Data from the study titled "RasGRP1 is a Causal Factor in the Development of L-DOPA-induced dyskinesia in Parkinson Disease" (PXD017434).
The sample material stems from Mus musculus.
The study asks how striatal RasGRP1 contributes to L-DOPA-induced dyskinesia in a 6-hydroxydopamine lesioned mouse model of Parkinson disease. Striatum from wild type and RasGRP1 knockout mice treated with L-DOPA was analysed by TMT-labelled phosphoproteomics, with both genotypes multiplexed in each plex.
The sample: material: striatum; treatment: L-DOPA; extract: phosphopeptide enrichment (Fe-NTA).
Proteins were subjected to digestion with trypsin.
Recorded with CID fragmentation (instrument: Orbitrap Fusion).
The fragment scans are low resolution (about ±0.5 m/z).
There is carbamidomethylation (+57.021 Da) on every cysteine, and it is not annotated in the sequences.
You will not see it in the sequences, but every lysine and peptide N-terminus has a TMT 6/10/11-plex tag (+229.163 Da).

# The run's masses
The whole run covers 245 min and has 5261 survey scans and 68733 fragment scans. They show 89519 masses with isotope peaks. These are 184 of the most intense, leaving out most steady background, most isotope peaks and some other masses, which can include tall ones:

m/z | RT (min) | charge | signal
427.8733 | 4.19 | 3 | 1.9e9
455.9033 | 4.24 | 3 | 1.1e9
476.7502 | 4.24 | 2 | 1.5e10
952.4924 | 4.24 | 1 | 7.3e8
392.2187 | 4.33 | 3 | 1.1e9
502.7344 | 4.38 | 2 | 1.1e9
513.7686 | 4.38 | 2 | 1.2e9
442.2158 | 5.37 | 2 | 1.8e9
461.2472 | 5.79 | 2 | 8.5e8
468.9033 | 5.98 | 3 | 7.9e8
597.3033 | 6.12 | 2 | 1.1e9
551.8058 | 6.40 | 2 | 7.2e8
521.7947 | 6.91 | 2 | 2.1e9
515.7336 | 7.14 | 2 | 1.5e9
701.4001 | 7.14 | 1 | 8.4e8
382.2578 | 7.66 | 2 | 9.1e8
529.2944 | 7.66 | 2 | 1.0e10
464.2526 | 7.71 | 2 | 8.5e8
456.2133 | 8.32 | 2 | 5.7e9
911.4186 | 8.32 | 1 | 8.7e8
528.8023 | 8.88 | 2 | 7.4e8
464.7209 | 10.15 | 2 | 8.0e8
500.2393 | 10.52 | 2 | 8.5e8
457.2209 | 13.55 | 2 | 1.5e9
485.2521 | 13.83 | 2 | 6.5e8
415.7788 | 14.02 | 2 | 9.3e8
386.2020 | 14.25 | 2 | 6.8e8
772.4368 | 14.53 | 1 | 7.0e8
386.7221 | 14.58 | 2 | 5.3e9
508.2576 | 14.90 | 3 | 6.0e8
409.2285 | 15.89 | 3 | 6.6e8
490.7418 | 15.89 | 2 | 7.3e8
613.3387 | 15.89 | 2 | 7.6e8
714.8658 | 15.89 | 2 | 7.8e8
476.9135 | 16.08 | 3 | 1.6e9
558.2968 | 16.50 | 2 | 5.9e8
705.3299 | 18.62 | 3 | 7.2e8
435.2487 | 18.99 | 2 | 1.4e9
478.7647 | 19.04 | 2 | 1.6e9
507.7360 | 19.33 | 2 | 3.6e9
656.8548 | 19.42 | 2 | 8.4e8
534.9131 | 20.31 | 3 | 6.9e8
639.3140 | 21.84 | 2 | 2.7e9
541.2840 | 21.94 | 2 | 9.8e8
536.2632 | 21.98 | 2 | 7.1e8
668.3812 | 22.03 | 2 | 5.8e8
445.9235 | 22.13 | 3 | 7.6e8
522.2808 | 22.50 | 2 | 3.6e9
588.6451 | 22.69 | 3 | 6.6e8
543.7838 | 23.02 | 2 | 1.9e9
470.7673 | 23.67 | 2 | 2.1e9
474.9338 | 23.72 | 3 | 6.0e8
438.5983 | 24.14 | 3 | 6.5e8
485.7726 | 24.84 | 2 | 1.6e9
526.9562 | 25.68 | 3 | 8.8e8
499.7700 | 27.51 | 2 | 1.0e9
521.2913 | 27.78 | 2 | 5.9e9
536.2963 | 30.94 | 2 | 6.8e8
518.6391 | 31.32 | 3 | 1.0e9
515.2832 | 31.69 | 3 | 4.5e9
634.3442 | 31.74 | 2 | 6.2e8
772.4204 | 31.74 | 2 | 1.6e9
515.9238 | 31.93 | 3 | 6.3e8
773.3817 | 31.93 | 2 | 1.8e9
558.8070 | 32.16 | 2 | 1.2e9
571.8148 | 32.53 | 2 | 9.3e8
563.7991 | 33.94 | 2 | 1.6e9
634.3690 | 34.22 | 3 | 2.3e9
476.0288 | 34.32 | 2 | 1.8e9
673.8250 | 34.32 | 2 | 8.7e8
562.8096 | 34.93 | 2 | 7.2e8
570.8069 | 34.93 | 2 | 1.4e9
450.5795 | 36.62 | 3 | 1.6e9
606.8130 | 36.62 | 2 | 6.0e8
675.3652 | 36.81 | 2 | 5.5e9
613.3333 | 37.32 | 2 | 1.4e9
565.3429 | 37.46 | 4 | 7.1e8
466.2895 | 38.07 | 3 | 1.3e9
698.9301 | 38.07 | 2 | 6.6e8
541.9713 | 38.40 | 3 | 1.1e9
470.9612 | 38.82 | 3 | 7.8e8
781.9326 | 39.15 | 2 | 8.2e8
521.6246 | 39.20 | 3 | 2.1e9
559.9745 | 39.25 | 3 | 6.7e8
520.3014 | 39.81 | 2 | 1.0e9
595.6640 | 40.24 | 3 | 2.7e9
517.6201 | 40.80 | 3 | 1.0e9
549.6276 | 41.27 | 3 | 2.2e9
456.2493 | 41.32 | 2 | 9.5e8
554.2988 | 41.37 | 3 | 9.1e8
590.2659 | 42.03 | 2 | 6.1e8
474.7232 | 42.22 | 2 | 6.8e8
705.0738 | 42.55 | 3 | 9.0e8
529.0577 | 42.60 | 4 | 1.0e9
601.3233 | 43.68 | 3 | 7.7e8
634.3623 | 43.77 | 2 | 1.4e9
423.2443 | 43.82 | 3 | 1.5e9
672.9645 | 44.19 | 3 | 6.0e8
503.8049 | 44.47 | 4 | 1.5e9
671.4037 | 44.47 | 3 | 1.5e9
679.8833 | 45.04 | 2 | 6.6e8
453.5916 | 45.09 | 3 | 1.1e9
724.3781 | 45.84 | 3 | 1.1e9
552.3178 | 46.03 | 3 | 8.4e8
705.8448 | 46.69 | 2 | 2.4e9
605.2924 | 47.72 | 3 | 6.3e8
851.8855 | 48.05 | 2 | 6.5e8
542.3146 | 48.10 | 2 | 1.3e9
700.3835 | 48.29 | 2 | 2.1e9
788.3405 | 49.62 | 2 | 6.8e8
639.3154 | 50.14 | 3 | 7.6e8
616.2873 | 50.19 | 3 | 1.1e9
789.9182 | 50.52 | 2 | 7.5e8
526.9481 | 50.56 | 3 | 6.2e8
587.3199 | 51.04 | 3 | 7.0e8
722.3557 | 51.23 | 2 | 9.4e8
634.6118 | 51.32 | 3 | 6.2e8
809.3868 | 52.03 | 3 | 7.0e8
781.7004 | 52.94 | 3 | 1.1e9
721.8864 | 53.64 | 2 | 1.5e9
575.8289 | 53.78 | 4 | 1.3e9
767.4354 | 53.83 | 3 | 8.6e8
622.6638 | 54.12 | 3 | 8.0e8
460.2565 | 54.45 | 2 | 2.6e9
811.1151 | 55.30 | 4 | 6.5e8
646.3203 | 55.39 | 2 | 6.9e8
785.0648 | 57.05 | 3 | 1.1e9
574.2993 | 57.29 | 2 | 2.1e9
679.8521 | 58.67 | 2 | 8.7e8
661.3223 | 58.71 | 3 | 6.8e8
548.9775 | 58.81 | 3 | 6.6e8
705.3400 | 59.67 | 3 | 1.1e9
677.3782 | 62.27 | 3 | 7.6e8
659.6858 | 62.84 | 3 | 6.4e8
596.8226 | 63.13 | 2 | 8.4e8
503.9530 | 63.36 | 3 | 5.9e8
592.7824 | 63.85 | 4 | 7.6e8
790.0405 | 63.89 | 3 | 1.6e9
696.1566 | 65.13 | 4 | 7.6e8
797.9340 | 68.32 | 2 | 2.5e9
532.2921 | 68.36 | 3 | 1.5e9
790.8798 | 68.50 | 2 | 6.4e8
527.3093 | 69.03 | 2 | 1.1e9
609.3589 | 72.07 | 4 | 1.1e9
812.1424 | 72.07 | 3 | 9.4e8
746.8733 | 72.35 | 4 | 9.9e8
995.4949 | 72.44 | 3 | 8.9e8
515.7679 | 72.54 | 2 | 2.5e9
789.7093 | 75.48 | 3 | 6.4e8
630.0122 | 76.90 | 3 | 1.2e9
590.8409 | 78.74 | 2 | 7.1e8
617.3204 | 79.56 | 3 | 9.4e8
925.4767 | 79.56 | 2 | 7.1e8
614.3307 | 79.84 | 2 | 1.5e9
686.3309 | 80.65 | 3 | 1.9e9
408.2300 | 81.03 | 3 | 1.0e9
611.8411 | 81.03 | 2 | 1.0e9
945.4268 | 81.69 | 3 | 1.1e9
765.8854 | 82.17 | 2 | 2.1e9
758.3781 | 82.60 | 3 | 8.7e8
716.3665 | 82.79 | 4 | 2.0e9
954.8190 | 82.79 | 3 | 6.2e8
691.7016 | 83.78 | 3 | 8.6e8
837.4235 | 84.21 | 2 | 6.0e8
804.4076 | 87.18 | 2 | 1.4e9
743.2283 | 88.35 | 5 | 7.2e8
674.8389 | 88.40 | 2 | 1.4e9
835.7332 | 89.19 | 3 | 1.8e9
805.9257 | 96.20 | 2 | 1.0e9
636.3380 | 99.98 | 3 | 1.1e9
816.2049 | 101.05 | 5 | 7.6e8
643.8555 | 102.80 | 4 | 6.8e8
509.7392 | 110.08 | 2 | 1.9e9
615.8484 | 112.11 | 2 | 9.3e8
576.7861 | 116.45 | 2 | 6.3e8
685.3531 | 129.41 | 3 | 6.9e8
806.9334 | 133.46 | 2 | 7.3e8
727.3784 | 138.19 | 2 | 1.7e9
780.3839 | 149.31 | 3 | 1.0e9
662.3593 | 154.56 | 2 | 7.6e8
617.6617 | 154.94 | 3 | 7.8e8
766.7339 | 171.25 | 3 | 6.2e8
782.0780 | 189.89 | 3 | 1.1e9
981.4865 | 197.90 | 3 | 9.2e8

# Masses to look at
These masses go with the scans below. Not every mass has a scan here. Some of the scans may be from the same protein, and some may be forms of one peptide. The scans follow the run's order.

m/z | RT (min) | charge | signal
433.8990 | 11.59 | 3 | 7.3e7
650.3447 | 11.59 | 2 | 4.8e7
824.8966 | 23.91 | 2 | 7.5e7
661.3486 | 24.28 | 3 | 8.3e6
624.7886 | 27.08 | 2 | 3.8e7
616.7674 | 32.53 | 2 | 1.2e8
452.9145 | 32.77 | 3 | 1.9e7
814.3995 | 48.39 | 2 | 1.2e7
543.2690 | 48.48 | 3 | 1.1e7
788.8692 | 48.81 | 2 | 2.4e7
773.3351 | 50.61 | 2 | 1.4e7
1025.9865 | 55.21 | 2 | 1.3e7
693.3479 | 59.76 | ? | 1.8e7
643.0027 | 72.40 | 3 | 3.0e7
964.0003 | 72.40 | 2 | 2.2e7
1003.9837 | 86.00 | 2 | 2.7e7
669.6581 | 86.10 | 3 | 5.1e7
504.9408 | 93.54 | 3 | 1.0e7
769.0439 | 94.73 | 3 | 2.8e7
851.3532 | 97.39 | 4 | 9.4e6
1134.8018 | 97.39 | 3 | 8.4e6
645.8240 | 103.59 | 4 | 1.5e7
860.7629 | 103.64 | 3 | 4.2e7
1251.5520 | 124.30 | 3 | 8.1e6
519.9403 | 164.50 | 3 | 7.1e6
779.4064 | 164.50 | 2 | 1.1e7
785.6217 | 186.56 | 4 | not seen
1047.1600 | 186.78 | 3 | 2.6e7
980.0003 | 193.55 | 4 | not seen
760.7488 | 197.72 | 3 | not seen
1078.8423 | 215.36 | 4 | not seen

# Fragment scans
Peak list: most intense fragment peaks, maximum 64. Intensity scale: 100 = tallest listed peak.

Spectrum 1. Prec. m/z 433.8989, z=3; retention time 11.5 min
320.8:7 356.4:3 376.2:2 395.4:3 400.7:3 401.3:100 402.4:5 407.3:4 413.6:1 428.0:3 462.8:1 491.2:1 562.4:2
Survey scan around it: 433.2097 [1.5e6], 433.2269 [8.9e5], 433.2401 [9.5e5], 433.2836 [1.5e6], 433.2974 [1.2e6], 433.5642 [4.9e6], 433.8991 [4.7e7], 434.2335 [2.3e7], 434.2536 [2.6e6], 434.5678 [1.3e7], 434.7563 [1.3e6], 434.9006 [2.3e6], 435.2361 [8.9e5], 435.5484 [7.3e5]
Likeliest peptide: RGQS[Phospho]ADK
Conf.: very strong
Protein: Microtubule-associated serine/threonine-protein kinase 3 (Mast3, Q3U214)
Ion assignments:
401.3: precursor-H3PO4(3+)
320.8: b4-H3PO4(2+)
428.0: precursor-H2O(3+)
562.4: y3

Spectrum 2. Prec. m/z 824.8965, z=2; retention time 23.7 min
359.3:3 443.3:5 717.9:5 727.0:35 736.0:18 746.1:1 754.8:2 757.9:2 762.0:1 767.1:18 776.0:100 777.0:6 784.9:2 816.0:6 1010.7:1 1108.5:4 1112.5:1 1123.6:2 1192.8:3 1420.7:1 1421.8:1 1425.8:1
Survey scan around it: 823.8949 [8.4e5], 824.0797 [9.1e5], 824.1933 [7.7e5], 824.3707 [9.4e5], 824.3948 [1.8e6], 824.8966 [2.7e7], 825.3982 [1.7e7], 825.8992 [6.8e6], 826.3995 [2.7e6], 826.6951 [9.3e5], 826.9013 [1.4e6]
Likeliest peptide: GSS[Phospho]PKQS[Phospho]PSR
Conf.: moderate
Runners-up: GS[Phospho]SPKQS[Phospho]PSR [very weak]
Protein: Catenin delta-2 (Ctnnd2, O35927)
Ion assignments (best match):
776.0: precursor-H3PO4(2+)
816.0: precursor-H2O(2+)
443.3: b3-H3PO4
1108.5: y7
1192.8: b7-H3PO4
359.3: y3
1123.6: b6
1010.7: y7-H3PO4

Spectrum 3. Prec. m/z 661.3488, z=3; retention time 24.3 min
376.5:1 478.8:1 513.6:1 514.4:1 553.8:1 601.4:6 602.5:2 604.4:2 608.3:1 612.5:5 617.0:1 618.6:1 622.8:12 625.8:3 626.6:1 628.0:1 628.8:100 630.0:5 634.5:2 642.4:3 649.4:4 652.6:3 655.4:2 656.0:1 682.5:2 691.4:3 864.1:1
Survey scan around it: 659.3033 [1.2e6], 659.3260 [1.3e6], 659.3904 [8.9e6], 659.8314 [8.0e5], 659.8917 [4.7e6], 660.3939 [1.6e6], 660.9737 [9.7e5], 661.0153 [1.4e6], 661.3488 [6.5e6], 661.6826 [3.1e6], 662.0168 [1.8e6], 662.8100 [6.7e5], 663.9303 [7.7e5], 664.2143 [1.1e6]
Likeliest peptide: S[Phospho]KSDNSSHPQK
Conf.: very weak
Runners-up: SKS[Phospho]DNSSHPQK [very weak]; SKSDNS[Phospho]SHPQK [very weak]; SKSDNSS[Phospho]HPQK [very weak]
Protein: Sphingosine 1-phosphate receptor 1 (S1pr1, O08530)
Ion assignments (best match):
628.8: precursor-H3PO4(3+)
622.8: b7(2+)
601.4: y3
642.4: b8-H3PO4(2+)
655.4: precursor-H2O(3+)
602.5: y3 M+1

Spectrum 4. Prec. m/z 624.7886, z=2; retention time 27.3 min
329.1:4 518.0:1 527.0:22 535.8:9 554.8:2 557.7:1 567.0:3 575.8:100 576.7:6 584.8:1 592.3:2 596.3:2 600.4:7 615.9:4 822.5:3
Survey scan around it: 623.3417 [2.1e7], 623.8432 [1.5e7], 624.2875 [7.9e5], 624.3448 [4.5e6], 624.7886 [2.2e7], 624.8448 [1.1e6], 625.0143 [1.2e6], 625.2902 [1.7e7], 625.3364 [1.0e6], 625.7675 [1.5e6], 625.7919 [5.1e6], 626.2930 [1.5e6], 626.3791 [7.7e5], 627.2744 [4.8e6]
Likeliest peptide: S[Phospho]RSLS[Phospho]PGR
Conf.: very weak
Runners-up: SRS[Phospho]LS[Phospho]PGR [very weak]
Protein: Microtubule-associated serine/threonine-protein kinase 3 (Mast3, Q3U214) (or a close relative), if the peptide is right
Ion assignments (best match):
575.8: precursor-H3PO4(2+)
615.9: precursor-H2O(2+)
329.1: y3
822.5: b5-H3PO4

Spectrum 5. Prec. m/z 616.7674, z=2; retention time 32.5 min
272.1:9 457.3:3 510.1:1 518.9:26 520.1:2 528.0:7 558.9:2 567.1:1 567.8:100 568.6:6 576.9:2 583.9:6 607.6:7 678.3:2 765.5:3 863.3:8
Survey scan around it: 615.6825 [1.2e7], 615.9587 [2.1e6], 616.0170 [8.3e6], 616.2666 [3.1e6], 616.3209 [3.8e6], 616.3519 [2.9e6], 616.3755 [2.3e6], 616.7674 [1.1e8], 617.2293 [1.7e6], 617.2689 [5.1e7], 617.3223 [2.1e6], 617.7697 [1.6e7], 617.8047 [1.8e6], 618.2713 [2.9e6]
Likeliest peptide: S[Phospho]ASAPAS[Phospho]PR
Conf.: moderate
Runners-up: SAS[Phospho]APAS[Phospho]PR [very weak]
Protein: Catenin delta-2 (Ctnnd2, O35927)
Ion assignments (best match):
567.8: precursor-H3PO4(2+)
272.1: y2
863.3: b7-H3PO4
457.3: b3-H3PO4
765.5: y7

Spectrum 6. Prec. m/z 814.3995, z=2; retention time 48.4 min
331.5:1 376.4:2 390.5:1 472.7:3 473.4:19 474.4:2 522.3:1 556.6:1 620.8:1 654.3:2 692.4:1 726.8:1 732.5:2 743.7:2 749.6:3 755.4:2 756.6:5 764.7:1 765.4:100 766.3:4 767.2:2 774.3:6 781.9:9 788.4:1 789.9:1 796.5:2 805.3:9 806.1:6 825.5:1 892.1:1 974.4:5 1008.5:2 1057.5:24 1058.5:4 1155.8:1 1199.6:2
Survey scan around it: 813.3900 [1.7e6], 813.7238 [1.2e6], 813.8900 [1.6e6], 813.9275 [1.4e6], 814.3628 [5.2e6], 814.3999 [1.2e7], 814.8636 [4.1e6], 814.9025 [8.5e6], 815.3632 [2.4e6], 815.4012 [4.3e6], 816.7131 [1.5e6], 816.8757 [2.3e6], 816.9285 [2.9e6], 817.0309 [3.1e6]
Likeliest peptide: MNQQGADT[Phospho]PK
Conf.: strong
Protein: SEC14-like protein 2 (Sec14l2, Q99J08)
Ion assignments:
765.4: precursor-H3PO4(2+)
1057.5: b8-H3PO4
473.4: y2
805.3: precursor-H2O(2+)
974.4: b7
1058.5: b8-H3PO4 M+1
1008.5: y7-NH3
474.4: y2 M+1

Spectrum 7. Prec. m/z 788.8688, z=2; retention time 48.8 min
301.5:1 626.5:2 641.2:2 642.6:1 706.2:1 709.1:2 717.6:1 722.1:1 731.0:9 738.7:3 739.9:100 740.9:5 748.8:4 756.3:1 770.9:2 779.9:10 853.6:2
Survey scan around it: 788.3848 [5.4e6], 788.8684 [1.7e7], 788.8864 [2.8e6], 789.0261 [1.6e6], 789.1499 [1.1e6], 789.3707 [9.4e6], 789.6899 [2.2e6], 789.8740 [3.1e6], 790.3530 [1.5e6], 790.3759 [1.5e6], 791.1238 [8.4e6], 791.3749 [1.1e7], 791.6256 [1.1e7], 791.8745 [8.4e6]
Likeliest peptide: AAGQS[Phospho]FSQGTTGR
Conf.: moderate
Protein: Catenin delta-2 (Ctnnd2, O35927), if the peptide is right
Ion assignments:
739.9: precursor-H3PO4(2+)
779.9: precursor-H2O(2+)
626.5: b5-H3PO4

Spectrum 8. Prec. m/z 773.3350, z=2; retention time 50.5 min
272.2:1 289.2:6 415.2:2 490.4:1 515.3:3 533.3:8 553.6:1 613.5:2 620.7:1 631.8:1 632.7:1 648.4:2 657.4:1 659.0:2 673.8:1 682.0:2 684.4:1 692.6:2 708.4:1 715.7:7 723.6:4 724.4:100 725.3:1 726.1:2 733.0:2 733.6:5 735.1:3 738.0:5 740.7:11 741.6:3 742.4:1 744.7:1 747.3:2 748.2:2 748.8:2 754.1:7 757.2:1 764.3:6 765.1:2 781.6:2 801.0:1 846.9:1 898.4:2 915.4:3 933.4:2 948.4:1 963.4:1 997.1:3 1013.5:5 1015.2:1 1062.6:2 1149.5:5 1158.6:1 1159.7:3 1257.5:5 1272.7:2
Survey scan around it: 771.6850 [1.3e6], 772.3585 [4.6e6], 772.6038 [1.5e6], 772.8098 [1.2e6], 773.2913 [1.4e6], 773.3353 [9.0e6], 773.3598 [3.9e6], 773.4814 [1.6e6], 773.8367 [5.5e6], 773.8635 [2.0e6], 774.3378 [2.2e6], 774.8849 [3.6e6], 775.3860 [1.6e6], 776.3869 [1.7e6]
Likeliest peptide: S[Phospho]SESVVDEDGGR
Conf.: strong
Runners-up: SS[Phospho]ESVVDEDGGR [very weak]
Protein: Microtubule-associated serine/threonine-protein kinase 3 (Mast3, Q3U214)
Ion assignments (best match):
724.4: precursor-H3PO4(2+)
533.3: y5
764.3: precursor-H2O(2+)
289.2: y3
1149.5: y11
1257.5: b9
1013.5: b7
1159.7: b9-H3PO4
515.3: b3-H3PO4
933.4: y9
1062.6: y10
747.3: y7
898.4: b6

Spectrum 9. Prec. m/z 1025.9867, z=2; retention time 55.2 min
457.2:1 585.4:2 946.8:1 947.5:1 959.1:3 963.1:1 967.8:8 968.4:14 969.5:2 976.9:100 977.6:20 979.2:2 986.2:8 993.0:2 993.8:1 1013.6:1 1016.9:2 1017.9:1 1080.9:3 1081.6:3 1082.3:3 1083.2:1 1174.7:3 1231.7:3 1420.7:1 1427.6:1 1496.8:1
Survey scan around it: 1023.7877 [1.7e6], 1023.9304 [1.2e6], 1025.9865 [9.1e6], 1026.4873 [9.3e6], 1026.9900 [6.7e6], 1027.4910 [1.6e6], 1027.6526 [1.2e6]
Likeliest peptide: TGS[Phospho]QHGPQNAAAATFQR
Conf.: moderate
Runners-up: T[Phospho]GSQHGPQNAAAATFQR [very weak]
Protein: Catenin delta-2 (Ctnnd2, O35927)
Ion assignments (best match):
976.9: precursor-H3PO4(2+)
1231.7: y12
1174.7: y11
1016.9: precursor-H2O(2+)
585.4: b4-H3PO4
457.2: b3-H3PO4

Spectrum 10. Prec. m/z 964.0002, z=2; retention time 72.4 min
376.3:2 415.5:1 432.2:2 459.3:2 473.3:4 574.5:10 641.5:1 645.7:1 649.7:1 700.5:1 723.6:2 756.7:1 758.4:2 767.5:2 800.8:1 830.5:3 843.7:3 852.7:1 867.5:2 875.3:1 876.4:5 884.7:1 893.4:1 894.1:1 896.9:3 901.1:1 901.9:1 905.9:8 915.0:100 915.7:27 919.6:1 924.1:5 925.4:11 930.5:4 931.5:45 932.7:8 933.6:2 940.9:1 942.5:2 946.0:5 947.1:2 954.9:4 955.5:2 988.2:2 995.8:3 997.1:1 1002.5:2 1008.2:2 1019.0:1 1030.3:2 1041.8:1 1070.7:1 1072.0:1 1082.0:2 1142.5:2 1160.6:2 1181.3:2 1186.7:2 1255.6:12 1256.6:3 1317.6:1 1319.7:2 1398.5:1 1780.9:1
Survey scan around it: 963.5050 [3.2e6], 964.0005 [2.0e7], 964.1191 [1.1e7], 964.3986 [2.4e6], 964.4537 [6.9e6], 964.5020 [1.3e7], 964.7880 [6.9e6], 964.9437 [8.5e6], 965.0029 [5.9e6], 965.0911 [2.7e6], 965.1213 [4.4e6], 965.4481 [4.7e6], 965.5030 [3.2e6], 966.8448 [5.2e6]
Likeliest peptide: GGSPLTTTQGGS[Phospho]PTK
Conf.: strong
Protein: Catenin delta-2 (Ctnnd2, O35927)
Ion assignments:
915.0: precursor-H3PO4(2+)
1255.6: b12-H3PO4
574.5: y3
1256.6: b12-H3PO4 M+1
843.7: b7
459.3: y2-H2O
1186.7: b11
376.3: y1
700.5: y5-H3PO4

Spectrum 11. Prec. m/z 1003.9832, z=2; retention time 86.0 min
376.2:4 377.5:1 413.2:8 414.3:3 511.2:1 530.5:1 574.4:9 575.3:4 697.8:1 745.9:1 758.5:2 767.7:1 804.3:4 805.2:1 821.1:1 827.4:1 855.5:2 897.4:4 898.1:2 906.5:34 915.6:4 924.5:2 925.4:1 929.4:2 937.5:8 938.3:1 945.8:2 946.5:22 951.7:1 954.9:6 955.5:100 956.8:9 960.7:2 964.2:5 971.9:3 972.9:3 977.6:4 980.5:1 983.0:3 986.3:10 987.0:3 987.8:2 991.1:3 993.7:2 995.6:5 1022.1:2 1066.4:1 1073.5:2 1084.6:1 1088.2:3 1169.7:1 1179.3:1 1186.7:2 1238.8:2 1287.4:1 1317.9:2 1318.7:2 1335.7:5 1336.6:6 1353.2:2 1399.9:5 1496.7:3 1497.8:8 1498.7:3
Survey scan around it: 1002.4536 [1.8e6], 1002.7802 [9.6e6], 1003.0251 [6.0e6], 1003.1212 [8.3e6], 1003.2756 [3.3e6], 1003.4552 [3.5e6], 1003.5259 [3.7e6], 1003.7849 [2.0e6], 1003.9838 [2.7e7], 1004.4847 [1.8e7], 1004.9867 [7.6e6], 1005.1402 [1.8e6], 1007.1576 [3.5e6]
Likeliest peptide: GGS[Phospho]PLTTTQGGS[Phospho]PTK
Conf.: strong
Protein: Catenin delta-2 (Ctnnd2, O35927)
Ion assignments:
955.5: precursor-H3PO4(2+)
986.3: y8-H3PO4
574.4: y3
413.2: b3-H3PO4
1335.7: b12-H3PO4
376.2: y1
804.3: b6-H2O
575.3: y3 M+1
1496.7: y12
414.3: b3-H3PO4 M+1
805.2: b6-H2O M+1

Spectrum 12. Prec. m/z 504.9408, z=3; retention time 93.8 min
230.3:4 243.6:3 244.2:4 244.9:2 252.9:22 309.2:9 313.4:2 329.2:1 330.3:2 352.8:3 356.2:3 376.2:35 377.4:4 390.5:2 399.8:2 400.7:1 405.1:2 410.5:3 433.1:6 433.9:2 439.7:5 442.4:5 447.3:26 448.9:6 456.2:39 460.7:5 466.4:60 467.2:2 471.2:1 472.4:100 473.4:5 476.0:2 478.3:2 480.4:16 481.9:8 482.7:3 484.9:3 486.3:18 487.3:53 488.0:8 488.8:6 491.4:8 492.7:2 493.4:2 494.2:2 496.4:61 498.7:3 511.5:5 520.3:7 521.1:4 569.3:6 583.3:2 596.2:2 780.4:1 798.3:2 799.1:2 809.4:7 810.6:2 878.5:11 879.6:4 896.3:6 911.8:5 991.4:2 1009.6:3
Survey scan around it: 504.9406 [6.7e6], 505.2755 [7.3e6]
Likeliest peptide: S[Phospho]PSIDSIQK
Conf.: moderate
Runners-up: SPS[Phospho]IDSIQK [very weak]
Protein: Catenin delta-2 (Ctnnd2, O35927) (or a close relative)
Ion assignments (best match):
472.4: precursor-H3PO4(3+)
496.4: b7-H2O(2+)
466.4: a2 or y6(2+)
487.3: y2-NH3
456.2: b7-H3PO4(2+)
376.2: y1
252.9: y2(2+)
486.3: y2-H2O
878.5: b6-H2O
309.2: y3(2+)
520.3: b8-H3PO4(2+)
809.4: b5
896.3: b6
569.3: b8(2+)
377.4: y1 M+1
879.6: b6-H2O M+1
352.8: y4(2+)
410.5: y5(2+)
356.2: b5-H3PO4(2+)
1009.6: b7
405.1: b5(2+)
399.8: b6-H3PO4(2+)
494.2: b2

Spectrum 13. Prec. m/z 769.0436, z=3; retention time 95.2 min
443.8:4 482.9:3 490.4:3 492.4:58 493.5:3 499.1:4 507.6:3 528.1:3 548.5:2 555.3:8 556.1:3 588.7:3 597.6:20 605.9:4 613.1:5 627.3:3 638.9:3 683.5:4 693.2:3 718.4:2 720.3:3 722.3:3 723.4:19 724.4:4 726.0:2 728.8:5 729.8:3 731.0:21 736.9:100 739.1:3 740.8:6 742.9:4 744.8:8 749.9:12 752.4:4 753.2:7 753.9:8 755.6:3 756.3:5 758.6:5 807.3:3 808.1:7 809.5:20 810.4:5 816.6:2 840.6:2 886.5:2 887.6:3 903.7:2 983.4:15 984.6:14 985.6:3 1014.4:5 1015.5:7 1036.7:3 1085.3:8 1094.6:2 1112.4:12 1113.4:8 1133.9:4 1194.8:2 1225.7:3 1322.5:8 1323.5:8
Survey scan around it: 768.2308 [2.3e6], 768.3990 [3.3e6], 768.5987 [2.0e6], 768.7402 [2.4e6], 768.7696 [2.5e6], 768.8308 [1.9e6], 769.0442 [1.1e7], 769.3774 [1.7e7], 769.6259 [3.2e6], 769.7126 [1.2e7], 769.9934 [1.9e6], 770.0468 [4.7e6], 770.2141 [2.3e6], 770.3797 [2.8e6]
Likeliest peptide: SLSQS[Phospho]QGDPLPPAHTGTFR
Conf.: moderate
Runners-up: SLS[Phospho]QSQGDPLPPAHTGTFR [very weak]; S[Phospho]LSQSQGDPLPPAHTGTFR [very weak]
Protein: Catenin delta-2 (Ctnnd2, O35927)
Ion assignments (best match):
736.9: precursor-H3PO4(3+)
492.4: y9(2+)
597.6: y11(2+)
983.4: y9
1112.4: b8
749.9: b12-H2O(2+)
1113.4: b8 M+1
1323.5: b10 M+1
1322.5: b10
1014.4: b8-H3PO4
683.5: y13(2+)
627.3: b4-H2O
718.4: y6

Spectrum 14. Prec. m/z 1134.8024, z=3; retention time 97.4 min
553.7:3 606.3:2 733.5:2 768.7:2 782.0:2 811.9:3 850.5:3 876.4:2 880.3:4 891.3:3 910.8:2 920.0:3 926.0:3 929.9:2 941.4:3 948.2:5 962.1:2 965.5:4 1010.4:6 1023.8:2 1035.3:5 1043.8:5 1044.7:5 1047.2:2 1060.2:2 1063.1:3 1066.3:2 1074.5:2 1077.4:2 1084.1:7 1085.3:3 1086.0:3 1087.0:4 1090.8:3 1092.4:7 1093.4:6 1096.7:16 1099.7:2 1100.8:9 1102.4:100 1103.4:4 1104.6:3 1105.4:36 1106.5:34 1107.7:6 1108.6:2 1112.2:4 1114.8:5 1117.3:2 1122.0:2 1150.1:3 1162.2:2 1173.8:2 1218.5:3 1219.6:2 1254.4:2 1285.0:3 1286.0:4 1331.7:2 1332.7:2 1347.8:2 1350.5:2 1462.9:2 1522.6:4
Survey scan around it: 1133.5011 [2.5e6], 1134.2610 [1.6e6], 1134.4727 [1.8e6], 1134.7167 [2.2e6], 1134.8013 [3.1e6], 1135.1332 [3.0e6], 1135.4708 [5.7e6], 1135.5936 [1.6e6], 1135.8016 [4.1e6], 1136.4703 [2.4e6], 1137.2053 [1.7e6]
Likeliest peptide: HLGS[Phospho]EDDETNDEESSTEIPQFSSCSHR
Conf.: strong
Runners-up: HLGSEDDET[Phospho]NDEESSTEIPQFSSCSHR [very weak]
Protein: Microtubule-associated serine/threonine-protein kinase 3 (Mast3, Q3U214)
Ion assignments (best match):
1102.4: precursor-H3PO4(3+)
1105.4: y9
1096.7: y19-H2O(2+)
1100.8: b18-H3PO4(2+)
948.2: b6
1522.6: b11
965.5: b7-H3PO4
880.3: y7
811.9: y14(2+)
850.5: b6-H3PO4
1218.5: y10
606.3: b4-H3PO4
1219.6: y10 M+1
876.4: y15(2+)

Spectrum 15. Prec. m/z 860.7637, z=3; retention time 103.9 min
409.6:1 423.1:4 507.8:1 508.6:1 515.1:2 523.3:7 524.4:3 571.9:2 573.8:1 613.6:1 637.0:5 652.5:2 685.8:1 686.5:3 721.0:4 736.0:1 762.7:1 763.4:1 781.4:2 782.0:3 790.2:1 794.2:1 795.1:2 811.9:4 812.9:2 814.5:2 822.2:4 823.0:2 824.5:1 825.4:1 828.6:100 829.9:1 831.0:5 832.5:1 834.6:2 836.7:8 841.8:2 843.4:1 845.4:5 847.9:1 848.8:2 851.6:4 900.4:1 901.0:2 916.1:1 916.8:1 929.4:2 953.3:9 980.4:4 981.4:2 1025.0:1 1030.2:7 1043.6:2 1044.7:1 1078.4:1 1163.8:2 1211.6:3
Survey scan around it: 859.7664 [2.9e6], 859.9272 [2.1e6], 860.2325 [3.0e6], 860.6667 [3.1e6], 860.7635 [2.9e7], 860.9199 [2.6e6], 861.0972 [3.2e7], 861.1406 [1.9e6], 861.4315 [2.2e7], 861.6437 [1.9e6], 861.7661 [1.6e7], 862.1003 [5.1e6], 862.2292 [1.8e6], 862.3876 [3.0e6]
Likeliest peptide: KQEAVQEVS[Phospho]FDEEPGPPR
Conf.: very strong
Protein: Microtubule-associated serine/threonine-protein kinase 3 (Mast3, Q3U214)
Ion assignments:
828.6: precursor-H3PO4(3+)
523.3: y5
980.4: b13-H3PO4(2+)
851.6: b11-H3PO4(2+)
524.4: y5 M+1
1211.6: y11-H3PO4

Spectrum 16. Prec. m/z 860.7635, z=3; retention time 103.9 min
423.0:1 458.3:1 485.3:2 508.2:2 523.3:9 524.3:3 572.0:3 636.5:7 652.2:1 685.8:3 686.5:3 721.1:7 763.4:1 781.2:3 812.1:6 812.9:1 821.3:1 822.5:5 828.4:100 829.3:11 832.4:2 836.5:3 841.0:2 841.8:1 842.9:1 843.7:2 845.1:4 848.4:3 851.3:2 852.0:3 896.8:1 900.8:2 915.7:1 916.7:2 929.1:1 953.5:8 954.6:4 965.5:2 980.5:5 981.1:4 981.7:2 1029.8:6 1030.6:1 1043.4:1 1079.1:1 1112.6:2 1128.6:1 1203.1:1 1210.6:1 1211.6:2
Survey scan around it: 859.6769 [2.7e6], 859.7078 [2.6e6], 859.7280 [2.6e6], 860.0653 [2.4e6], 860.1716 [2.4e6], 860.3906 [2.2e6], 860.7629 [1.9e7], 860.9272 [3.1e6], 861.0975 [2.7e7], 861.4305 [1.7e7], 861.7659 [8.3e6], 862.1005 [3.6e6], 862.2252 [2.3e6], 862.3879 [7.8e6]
Likeliest peptide: KQEAVQEVS[Phospho]FDEEPGPPR
Conf.: very strong
Protein: Microtubule-associated serine/threonine-protein kinase 3 (Mast3, Q3U214)
Ion assignments:
828.4: precursor-H3PO4(3+)
523.3: y5
636.5: b7(2+)
980.5: b13-H3PO4(2+)
781.2: y7
685.8: b8(2+)
572.0: b6(2+)
524.3: y5 M+1
852.0: b11-H3PO4(2+)
900.8: b11(2+)

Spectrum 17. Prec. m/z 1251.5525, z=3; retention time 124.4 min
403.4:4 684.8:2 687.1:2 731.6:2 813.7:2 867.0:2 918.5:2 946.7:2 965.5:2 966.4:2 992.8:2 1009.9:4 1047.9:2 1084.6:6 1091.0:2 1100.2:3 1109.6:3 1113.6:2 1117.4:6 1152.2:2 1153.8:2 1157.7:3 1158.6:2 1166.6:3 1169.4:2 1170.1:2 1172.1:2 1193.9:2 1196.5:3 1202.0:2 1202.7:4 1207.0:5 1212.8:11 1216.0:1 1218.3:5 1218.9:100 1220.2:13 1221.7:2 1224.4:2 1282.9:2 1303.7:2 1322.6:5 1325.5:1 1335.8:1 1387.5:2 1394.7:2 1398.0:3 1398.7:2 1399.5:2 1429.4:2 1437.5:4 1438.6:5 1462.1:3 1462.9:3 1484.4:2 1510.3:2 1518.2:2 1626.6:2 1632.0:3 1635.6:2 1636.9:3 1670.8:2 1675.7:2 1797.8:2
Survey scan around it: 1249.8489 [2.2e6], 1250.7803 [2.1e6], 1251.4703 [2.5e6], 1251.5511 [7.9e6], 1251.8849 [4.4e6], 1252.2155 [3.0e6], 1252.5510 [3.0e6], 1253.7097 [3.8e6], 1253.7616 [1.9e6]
Likeliest peptide: FSGEEGEIEDDES[Phospho]GTEN[Deamidated]REEKDSLQPSAE
Conf.: weak
Runners-up: FSGEEGEIEDDES[Phospho]GTENREEKDSLQ[Deamidated]PSAE [very weak]; FSGEEGEIEDDES[Phospho]GTENREEKDSLQPSAE picked at isotope +1 [very weak]
Protein: Thyroid hormone receptor-associated protein 3 (Thrap3, Q569Z6)
Ion assignments (best match):
1218.9: precursor-H3PO4(3+)
1438.6: y24-H3PO4(2+)
1322.6: b10
403.4: y4
1462.9: b22-H3PO4(2+)
1109.6: y18-H3PO4(2+)
1626.6: b25-H3PO4(2+)
1170.1: b28-H3PO4(3+)
867.0: y13(2+)

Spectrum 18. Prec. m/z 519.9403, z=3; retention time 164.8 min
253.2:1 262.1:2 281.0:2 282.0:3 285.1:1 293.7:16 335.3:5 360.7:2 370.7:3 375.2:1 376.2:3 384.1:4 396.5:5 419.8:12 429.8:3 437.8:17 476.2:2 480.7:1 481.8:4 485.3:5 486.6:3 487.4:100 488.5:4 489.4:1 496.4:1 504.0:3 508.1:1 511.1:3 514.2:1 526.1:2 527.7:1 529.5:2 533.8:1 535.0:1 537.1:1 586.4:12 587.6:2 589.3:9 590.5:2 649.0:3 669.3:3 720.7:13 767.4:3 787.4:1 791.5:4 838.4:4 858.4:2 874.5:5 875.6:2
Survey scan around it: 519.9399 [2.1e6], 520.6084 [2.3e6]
Likeliest peptide: FVLMAT[Phospho]PNLSR
Conf.: very strong
Protein: Arf-GAP with GTPase, ANK repeat and PH domain-containing protein 1 (Agap1, Q8BXK8)
Ion assignments:
487.4: precursor-H3PO4(3+)
437.8: b6-H3PO4(2+)
293.7: y5(2+)
720.7: b4
586.4: y5
419.8: y7(2+)
589.3: b3
396.5: b5(2+)
485.3: y8(2+)
335.3: y6-H3PO4(2+)
874.5: b6-H3PO4
791.5: b5
838.4: y7
649.0: b9(2+)
767.4: y6
370.7: y7-H3PO4(2+)
262.1: y2
587.6: y5 M+1
875.6: b6-H3PO4 M+1

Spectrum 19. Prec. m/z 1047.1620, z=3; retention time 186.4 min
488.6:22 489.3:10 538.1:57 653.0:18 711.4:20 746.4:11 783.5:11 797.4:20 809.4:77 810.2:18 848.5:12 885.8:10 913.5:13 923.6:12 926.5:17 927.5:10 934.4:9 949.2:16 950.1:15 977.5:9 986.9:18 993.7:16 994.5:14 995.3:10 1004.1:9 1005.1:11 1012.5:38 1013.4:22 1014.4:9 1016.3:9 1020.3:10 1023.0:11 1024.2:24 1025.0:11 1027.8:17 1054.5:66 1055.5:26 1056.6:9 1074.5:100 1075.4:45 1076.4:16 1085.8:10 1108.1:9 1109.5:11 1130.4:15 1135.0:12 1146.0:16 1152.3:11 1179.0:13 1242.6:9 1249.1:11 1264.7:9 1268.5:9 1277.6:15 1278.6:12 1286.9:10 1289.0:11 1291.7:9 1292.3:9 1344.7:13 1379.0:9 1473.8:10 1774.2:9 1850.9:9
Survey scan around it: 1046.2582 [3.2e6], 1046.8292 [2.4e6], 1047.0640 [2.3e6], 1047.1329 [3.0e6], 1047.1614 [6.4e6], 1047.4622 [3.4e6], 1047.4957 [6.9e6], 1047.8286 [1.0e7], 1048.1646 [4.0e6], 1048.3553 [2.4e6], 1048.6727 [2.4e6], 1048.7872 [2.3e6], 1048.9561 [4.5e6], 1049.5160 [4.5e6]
Likeliest peptide: DPLEEIQPLNDLDESQPPAPGS[Phospho]PESR
Conf.: strong
Runners-up: DPLEEIQPLNDLDESQPPAPGSPES[Phospho]R [very weak]
Protein: Microtubule-associated serine/threonine-protein kinase 3 (Mast3, Q3U214)
Ion assignments (best match):
1074.5: y10
809.4: y7
1054.5: b7
538.1: y10(2+)
1075.4: y10 M+1
1055.5: b7 M+1
711.4: y7-H3PO4
810.2: y7 M+1
926.5: b6
1277.6: b22-H3PO4(2+)
927.5: b6 M+1
977.5: y9
1264.7: b9
1850.9: b14

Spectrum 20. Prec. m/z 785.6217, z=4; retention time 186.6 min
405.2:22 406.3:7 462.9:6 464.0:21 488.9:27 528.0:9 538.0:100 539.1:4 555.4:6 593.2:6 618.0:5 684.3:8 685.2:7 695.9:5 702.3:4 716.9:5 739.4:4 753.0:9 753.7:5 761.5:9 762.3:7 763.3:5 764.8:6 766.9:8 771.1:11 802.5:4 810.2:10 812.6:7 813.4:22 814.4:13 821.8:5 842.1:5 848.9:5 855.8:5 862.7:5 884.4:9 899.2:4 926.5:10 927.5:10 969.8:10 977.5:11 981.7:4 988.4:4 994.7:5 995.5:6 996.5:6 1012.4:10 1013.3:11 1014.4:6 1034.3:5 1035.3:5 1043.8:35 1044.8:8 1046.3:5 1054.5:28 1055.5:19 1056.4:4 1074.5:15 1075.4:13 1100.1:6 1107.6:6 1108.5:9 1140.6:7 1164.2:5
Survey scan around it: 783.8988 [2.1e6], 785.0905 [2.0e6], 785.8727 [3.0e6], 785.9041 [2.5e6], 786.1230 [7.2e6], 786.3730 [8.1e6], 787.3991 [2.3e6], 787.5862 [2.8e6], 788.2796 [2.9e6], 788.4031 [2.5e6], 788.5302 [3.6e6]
The same neutral mass as scan 19, in a different charge state and at about the same time. The peaks in common include scan 19's b6, b7, y9, y10 and y10(2+).
Likeliest peptide: DPLEEIQPLNDLDESQPPAPGS[Phospho]PESR
Conf.: moderate
Runners-up: DPLEEIQPLNDLDESQPPAPGSPES[Phospho]R [very weak]
Protein: Microtubule-associated serine/threonine-protein kinase 3 (Mast3, Q3U214)
Ion assignments (best match):
538.0: y10(2+)
1043.8: y19(2+)
1054.5: b7
488.9: y10-H3PO4(2+)
813.4: b5
405.2: y7(2+)
464.0: b6(2+)
1055.5: b7 M+1
1074.5: y10
814.4: b5 M+1
977.5: y9
926.5: b6
969.8: b15(2+)
528.0: b7(2+)
761.5: precursor-H3PO4(4+)
684.3: b4
555.4: b3
1107.6: y20(2+)
1164.2: y21(2+)

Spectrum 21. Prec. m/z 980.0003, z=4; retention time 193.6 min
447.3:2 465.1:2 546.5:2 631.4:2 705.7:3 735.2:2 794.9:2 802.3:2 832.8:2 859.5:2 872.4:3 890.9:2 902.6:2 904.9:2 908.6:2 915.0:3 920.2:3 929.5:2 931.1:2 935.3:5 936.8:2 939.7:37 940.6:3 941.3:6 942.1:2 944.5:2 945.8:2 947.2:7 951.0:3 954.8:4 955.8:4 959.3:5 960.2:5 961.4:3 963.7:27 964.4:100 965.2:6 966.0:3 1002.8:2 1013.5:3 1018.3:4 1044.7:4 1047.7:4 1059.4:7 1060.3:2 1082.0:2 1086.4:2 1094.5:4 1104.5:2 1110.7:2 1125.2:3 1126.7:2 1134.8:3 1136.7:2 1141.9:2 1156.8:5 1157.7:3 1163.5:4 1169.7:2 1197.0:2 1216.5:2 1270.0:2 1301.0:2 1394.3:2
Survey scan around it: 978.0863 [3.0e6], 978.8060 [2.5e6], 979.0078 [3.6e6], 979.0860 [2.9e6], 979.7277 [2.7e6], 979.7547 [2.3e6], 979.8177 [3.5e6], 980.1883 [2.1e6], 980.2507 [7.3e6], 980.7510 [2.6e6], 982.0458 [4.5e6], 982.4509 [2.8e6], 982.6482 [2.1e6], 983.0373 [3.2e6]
Likeliest peptide: no confident match

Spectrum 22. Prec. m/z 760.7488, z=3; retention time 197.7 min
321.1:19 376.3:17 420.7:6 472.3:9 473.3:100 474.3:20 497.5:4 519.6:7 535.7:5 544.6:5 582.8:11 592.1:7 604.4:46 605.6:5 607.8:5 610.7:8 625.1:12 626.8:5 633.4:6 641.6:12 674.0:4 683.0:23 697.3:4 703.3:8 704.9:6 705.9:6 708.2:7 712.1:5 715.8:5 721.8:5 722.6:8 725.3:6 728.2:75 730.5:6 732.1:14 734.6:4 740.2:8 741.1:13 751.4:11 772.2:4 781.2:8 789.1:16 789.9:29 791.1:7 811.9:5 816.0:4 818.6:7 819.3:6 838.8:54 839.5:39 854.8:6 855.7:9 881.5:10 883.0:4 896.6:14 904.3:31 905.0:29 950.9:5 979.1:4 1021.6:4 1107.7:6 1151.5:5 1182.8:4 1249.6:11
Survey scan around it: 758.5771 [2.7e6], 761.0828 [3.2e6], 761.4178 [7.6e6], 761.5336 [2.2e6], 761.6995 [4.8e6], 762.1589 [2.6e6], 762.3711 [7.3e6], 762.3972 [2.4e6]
Likeliest peptide: GPSPSLLSTIS[Phospho]LDVMPK
Conf.: moderate
Runners-up: GPSPSLLST[Phospho]ISLDVMPK [very weak]; GPSPSLLS[Phospho]TISLDVMPK [very weak]
Protein: Microtubule-associated serine/threonine-protein kinase 3 (Mast3, Q3U214)
Ion assignments (best match):
473.3: y2
728.2: precursor-H3PO4(3+)
838.8: b14(2+)
604.4: y3
904.3: b15(2+) or b16-H3PO4(2+)
789.9: b14-H3PO4(2+) or b13(2+)
683.0: b12-H3PO4(2+)
474.3: y2 M+1
376.3: y1
732.1: b12(2+)
896.6: y14-H2O(2+)
582.8: b10-H2O(2+)
881.5: b7
855.7: b15-H3PO4(2+)
703.3: y4
818.6: y5
607.8: y9-H3PO4(2+)
1182.8: b10

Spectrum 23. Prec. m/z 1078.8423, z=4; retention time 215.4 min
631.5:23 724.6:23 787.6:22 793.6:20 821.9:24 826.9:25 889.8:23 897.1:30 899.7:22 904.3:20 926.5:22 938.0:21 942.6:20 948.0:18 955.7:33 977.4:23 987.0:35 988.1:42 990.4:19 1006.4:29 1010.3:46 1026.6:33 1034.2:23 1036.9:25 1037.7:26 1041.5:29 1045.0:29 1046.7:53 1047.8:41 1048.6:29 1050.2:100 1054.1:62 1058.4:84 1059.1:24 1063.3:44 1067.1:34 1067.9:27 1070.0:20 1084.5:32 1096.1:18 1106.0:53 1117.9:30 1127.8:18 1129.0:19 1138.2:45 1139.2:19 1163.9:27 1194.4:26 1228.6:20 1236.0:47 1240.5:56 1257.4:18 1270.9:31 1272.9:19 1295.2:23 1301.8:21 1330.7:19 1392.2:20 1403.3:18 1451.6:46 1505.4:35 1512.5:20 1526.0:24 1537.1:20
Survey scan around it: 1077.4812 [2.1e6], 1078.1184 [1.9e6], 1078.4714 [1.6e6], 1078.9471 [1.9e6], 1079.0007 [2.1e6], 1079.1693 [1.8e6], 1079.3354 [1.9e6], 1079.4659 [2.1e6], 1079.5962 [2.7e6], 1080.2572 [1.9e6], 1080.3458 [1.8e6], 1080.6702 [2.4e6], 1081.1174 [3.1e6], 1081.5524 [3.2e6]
Likeliest peptide: unknown

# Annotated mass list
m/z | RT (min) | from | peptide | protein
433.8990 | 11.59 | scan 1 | RGQS[Phospho]ADK | Mast3
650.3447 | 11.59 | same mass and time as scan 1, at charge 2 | RGQS[Phospho]ADK | Mast3
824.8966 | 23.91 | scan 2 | GSS[Phospho]PKQS[Phospho]PSR (site uncertain) | Ctnnd2
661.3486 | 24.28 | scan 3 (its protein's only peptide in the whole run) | S[Phospho]KSDNSSHPQK (site uncertain) | S1pr1 (rests on one peptide)
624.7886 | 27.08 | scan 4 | S[Phospho]RSLS[Phospho]PGR (only a guess) | Mast3 (or a close relative), if the peptide is right
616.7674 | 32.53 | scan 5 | S[Phospho]ASAPAS[Phospho]PR (site uncertain) | Ctnnd2
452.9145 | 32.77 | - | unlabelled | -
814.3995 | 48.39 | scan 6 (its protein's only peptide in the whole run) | MNQQGADT[Phospho]PK | Sec14l2 (rests on one peptide)
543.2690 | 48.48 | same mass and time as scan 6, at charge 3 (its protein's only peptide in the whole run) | MNQQGADT[Phospho]PK | Sec14l2 (rests on one peptide)
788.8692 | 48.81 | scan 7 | AAGQS[Phospho]FSQGTTGR (uncertain) | Ctnnd2, if the peptide is right
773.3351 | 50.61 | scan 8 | S[Phospho]SESVVDEDGGR (site uncertain) | Mast3
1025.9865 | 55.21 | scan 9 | TGS[Phospho]QHGPQNAAAATFQR (site uncertain) | Ctnnd2
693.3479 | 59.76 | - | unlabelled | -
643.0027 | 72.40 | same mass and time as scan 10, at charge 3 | GGSPLTTTQGGS[Phospho]PTK | Ctnnd2
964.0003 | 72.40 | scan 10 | GGSPLTTTQGGS[Phospho]PTK | Ctnnd2
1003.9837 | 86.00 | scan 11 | GGS[Phospho]PLTTTQGGS[Phospho]PTK | Ctnnd2
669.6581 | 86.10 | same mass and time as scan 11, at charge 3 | GGS[Phospho]PLTTTQGGS[Phospho]PTK | Ctnnd2
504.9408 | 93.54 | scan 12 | S[Phospho]PSIDSIQK (site uncertain) | Ctnnd2 (or a close relative)
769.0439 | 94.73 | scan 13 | SLSQS[Phospho]QGDPLPPAHTGTFR (site uncertain) | Ctnnd2
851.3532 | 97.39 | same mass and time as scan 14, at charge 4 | HLGS[Phospho]EDDETNDEESSTEIPQFSSCSHR (site uncertain) | Mast3
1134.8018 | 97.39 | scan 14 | HLGS[Phospho]EDDETNDEESSTEIPQFSSCSHR (site uncertain) | Mast3
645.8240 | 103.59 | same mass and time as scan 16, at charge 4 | KQEAVQEVS[Phospho]FDEEPGPPR | Mast3
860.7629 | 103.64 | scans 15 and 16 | KQEAVQEVS[Phospho]FDEEPGPPR | Mast3
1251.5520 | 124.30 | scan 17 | FSGEEGEIEDDES[Phospho]GTEN[Deamidated]REEKDSLQPSAE (uncertain) | Thrap3
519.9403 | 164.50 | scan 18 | FVLMAT[Phospho]PNLSR | Agap1
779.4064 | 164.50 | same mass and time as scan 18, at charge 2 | FVLMAT[Phospho]PNLSR | Agap1
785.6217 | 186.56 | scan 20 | DPLEEIQPLNDLDESQPPAPGS[Phospho]PESR (site uncertain) | Mast3
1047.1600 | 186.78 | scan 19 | DPLEEIQPLNDLDESQPPAPGS[Phospho]PESR (site uncertain) | Mast3
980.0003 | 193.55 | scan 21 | unlabelled | -
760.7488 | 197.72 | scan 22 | GPSPSLLSTIS[Phospho]LDVMPK (site uncertain) | Mast3
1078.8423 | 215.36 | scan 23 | unlabelled | -

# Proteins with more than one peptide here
- Scans 1, 8, 14, 15, 16, 19, 20 and 22: 6 peptides of Microtubule-associated serine/threonine-protein kinase 3 (Mast3, Q3U214). These scans cover residues 156-167, 349-374, 699-725, 793-809, 1234-1240 and 1281-1298 of its 1321 residues. Scan 4 may belong here too.
- Scans 2, 5, 9, 10, 11, 12 and 13: 6 peptides of Catenin delta-2 (Ctnnd2, O35927). These scans cover residues 262-276, 294-303, 433-451, 469-485, 529-537 and 1092-1100 of its 1247 residues. 1 of the peptides could also come from a close relative. Scan 7 may belong here too.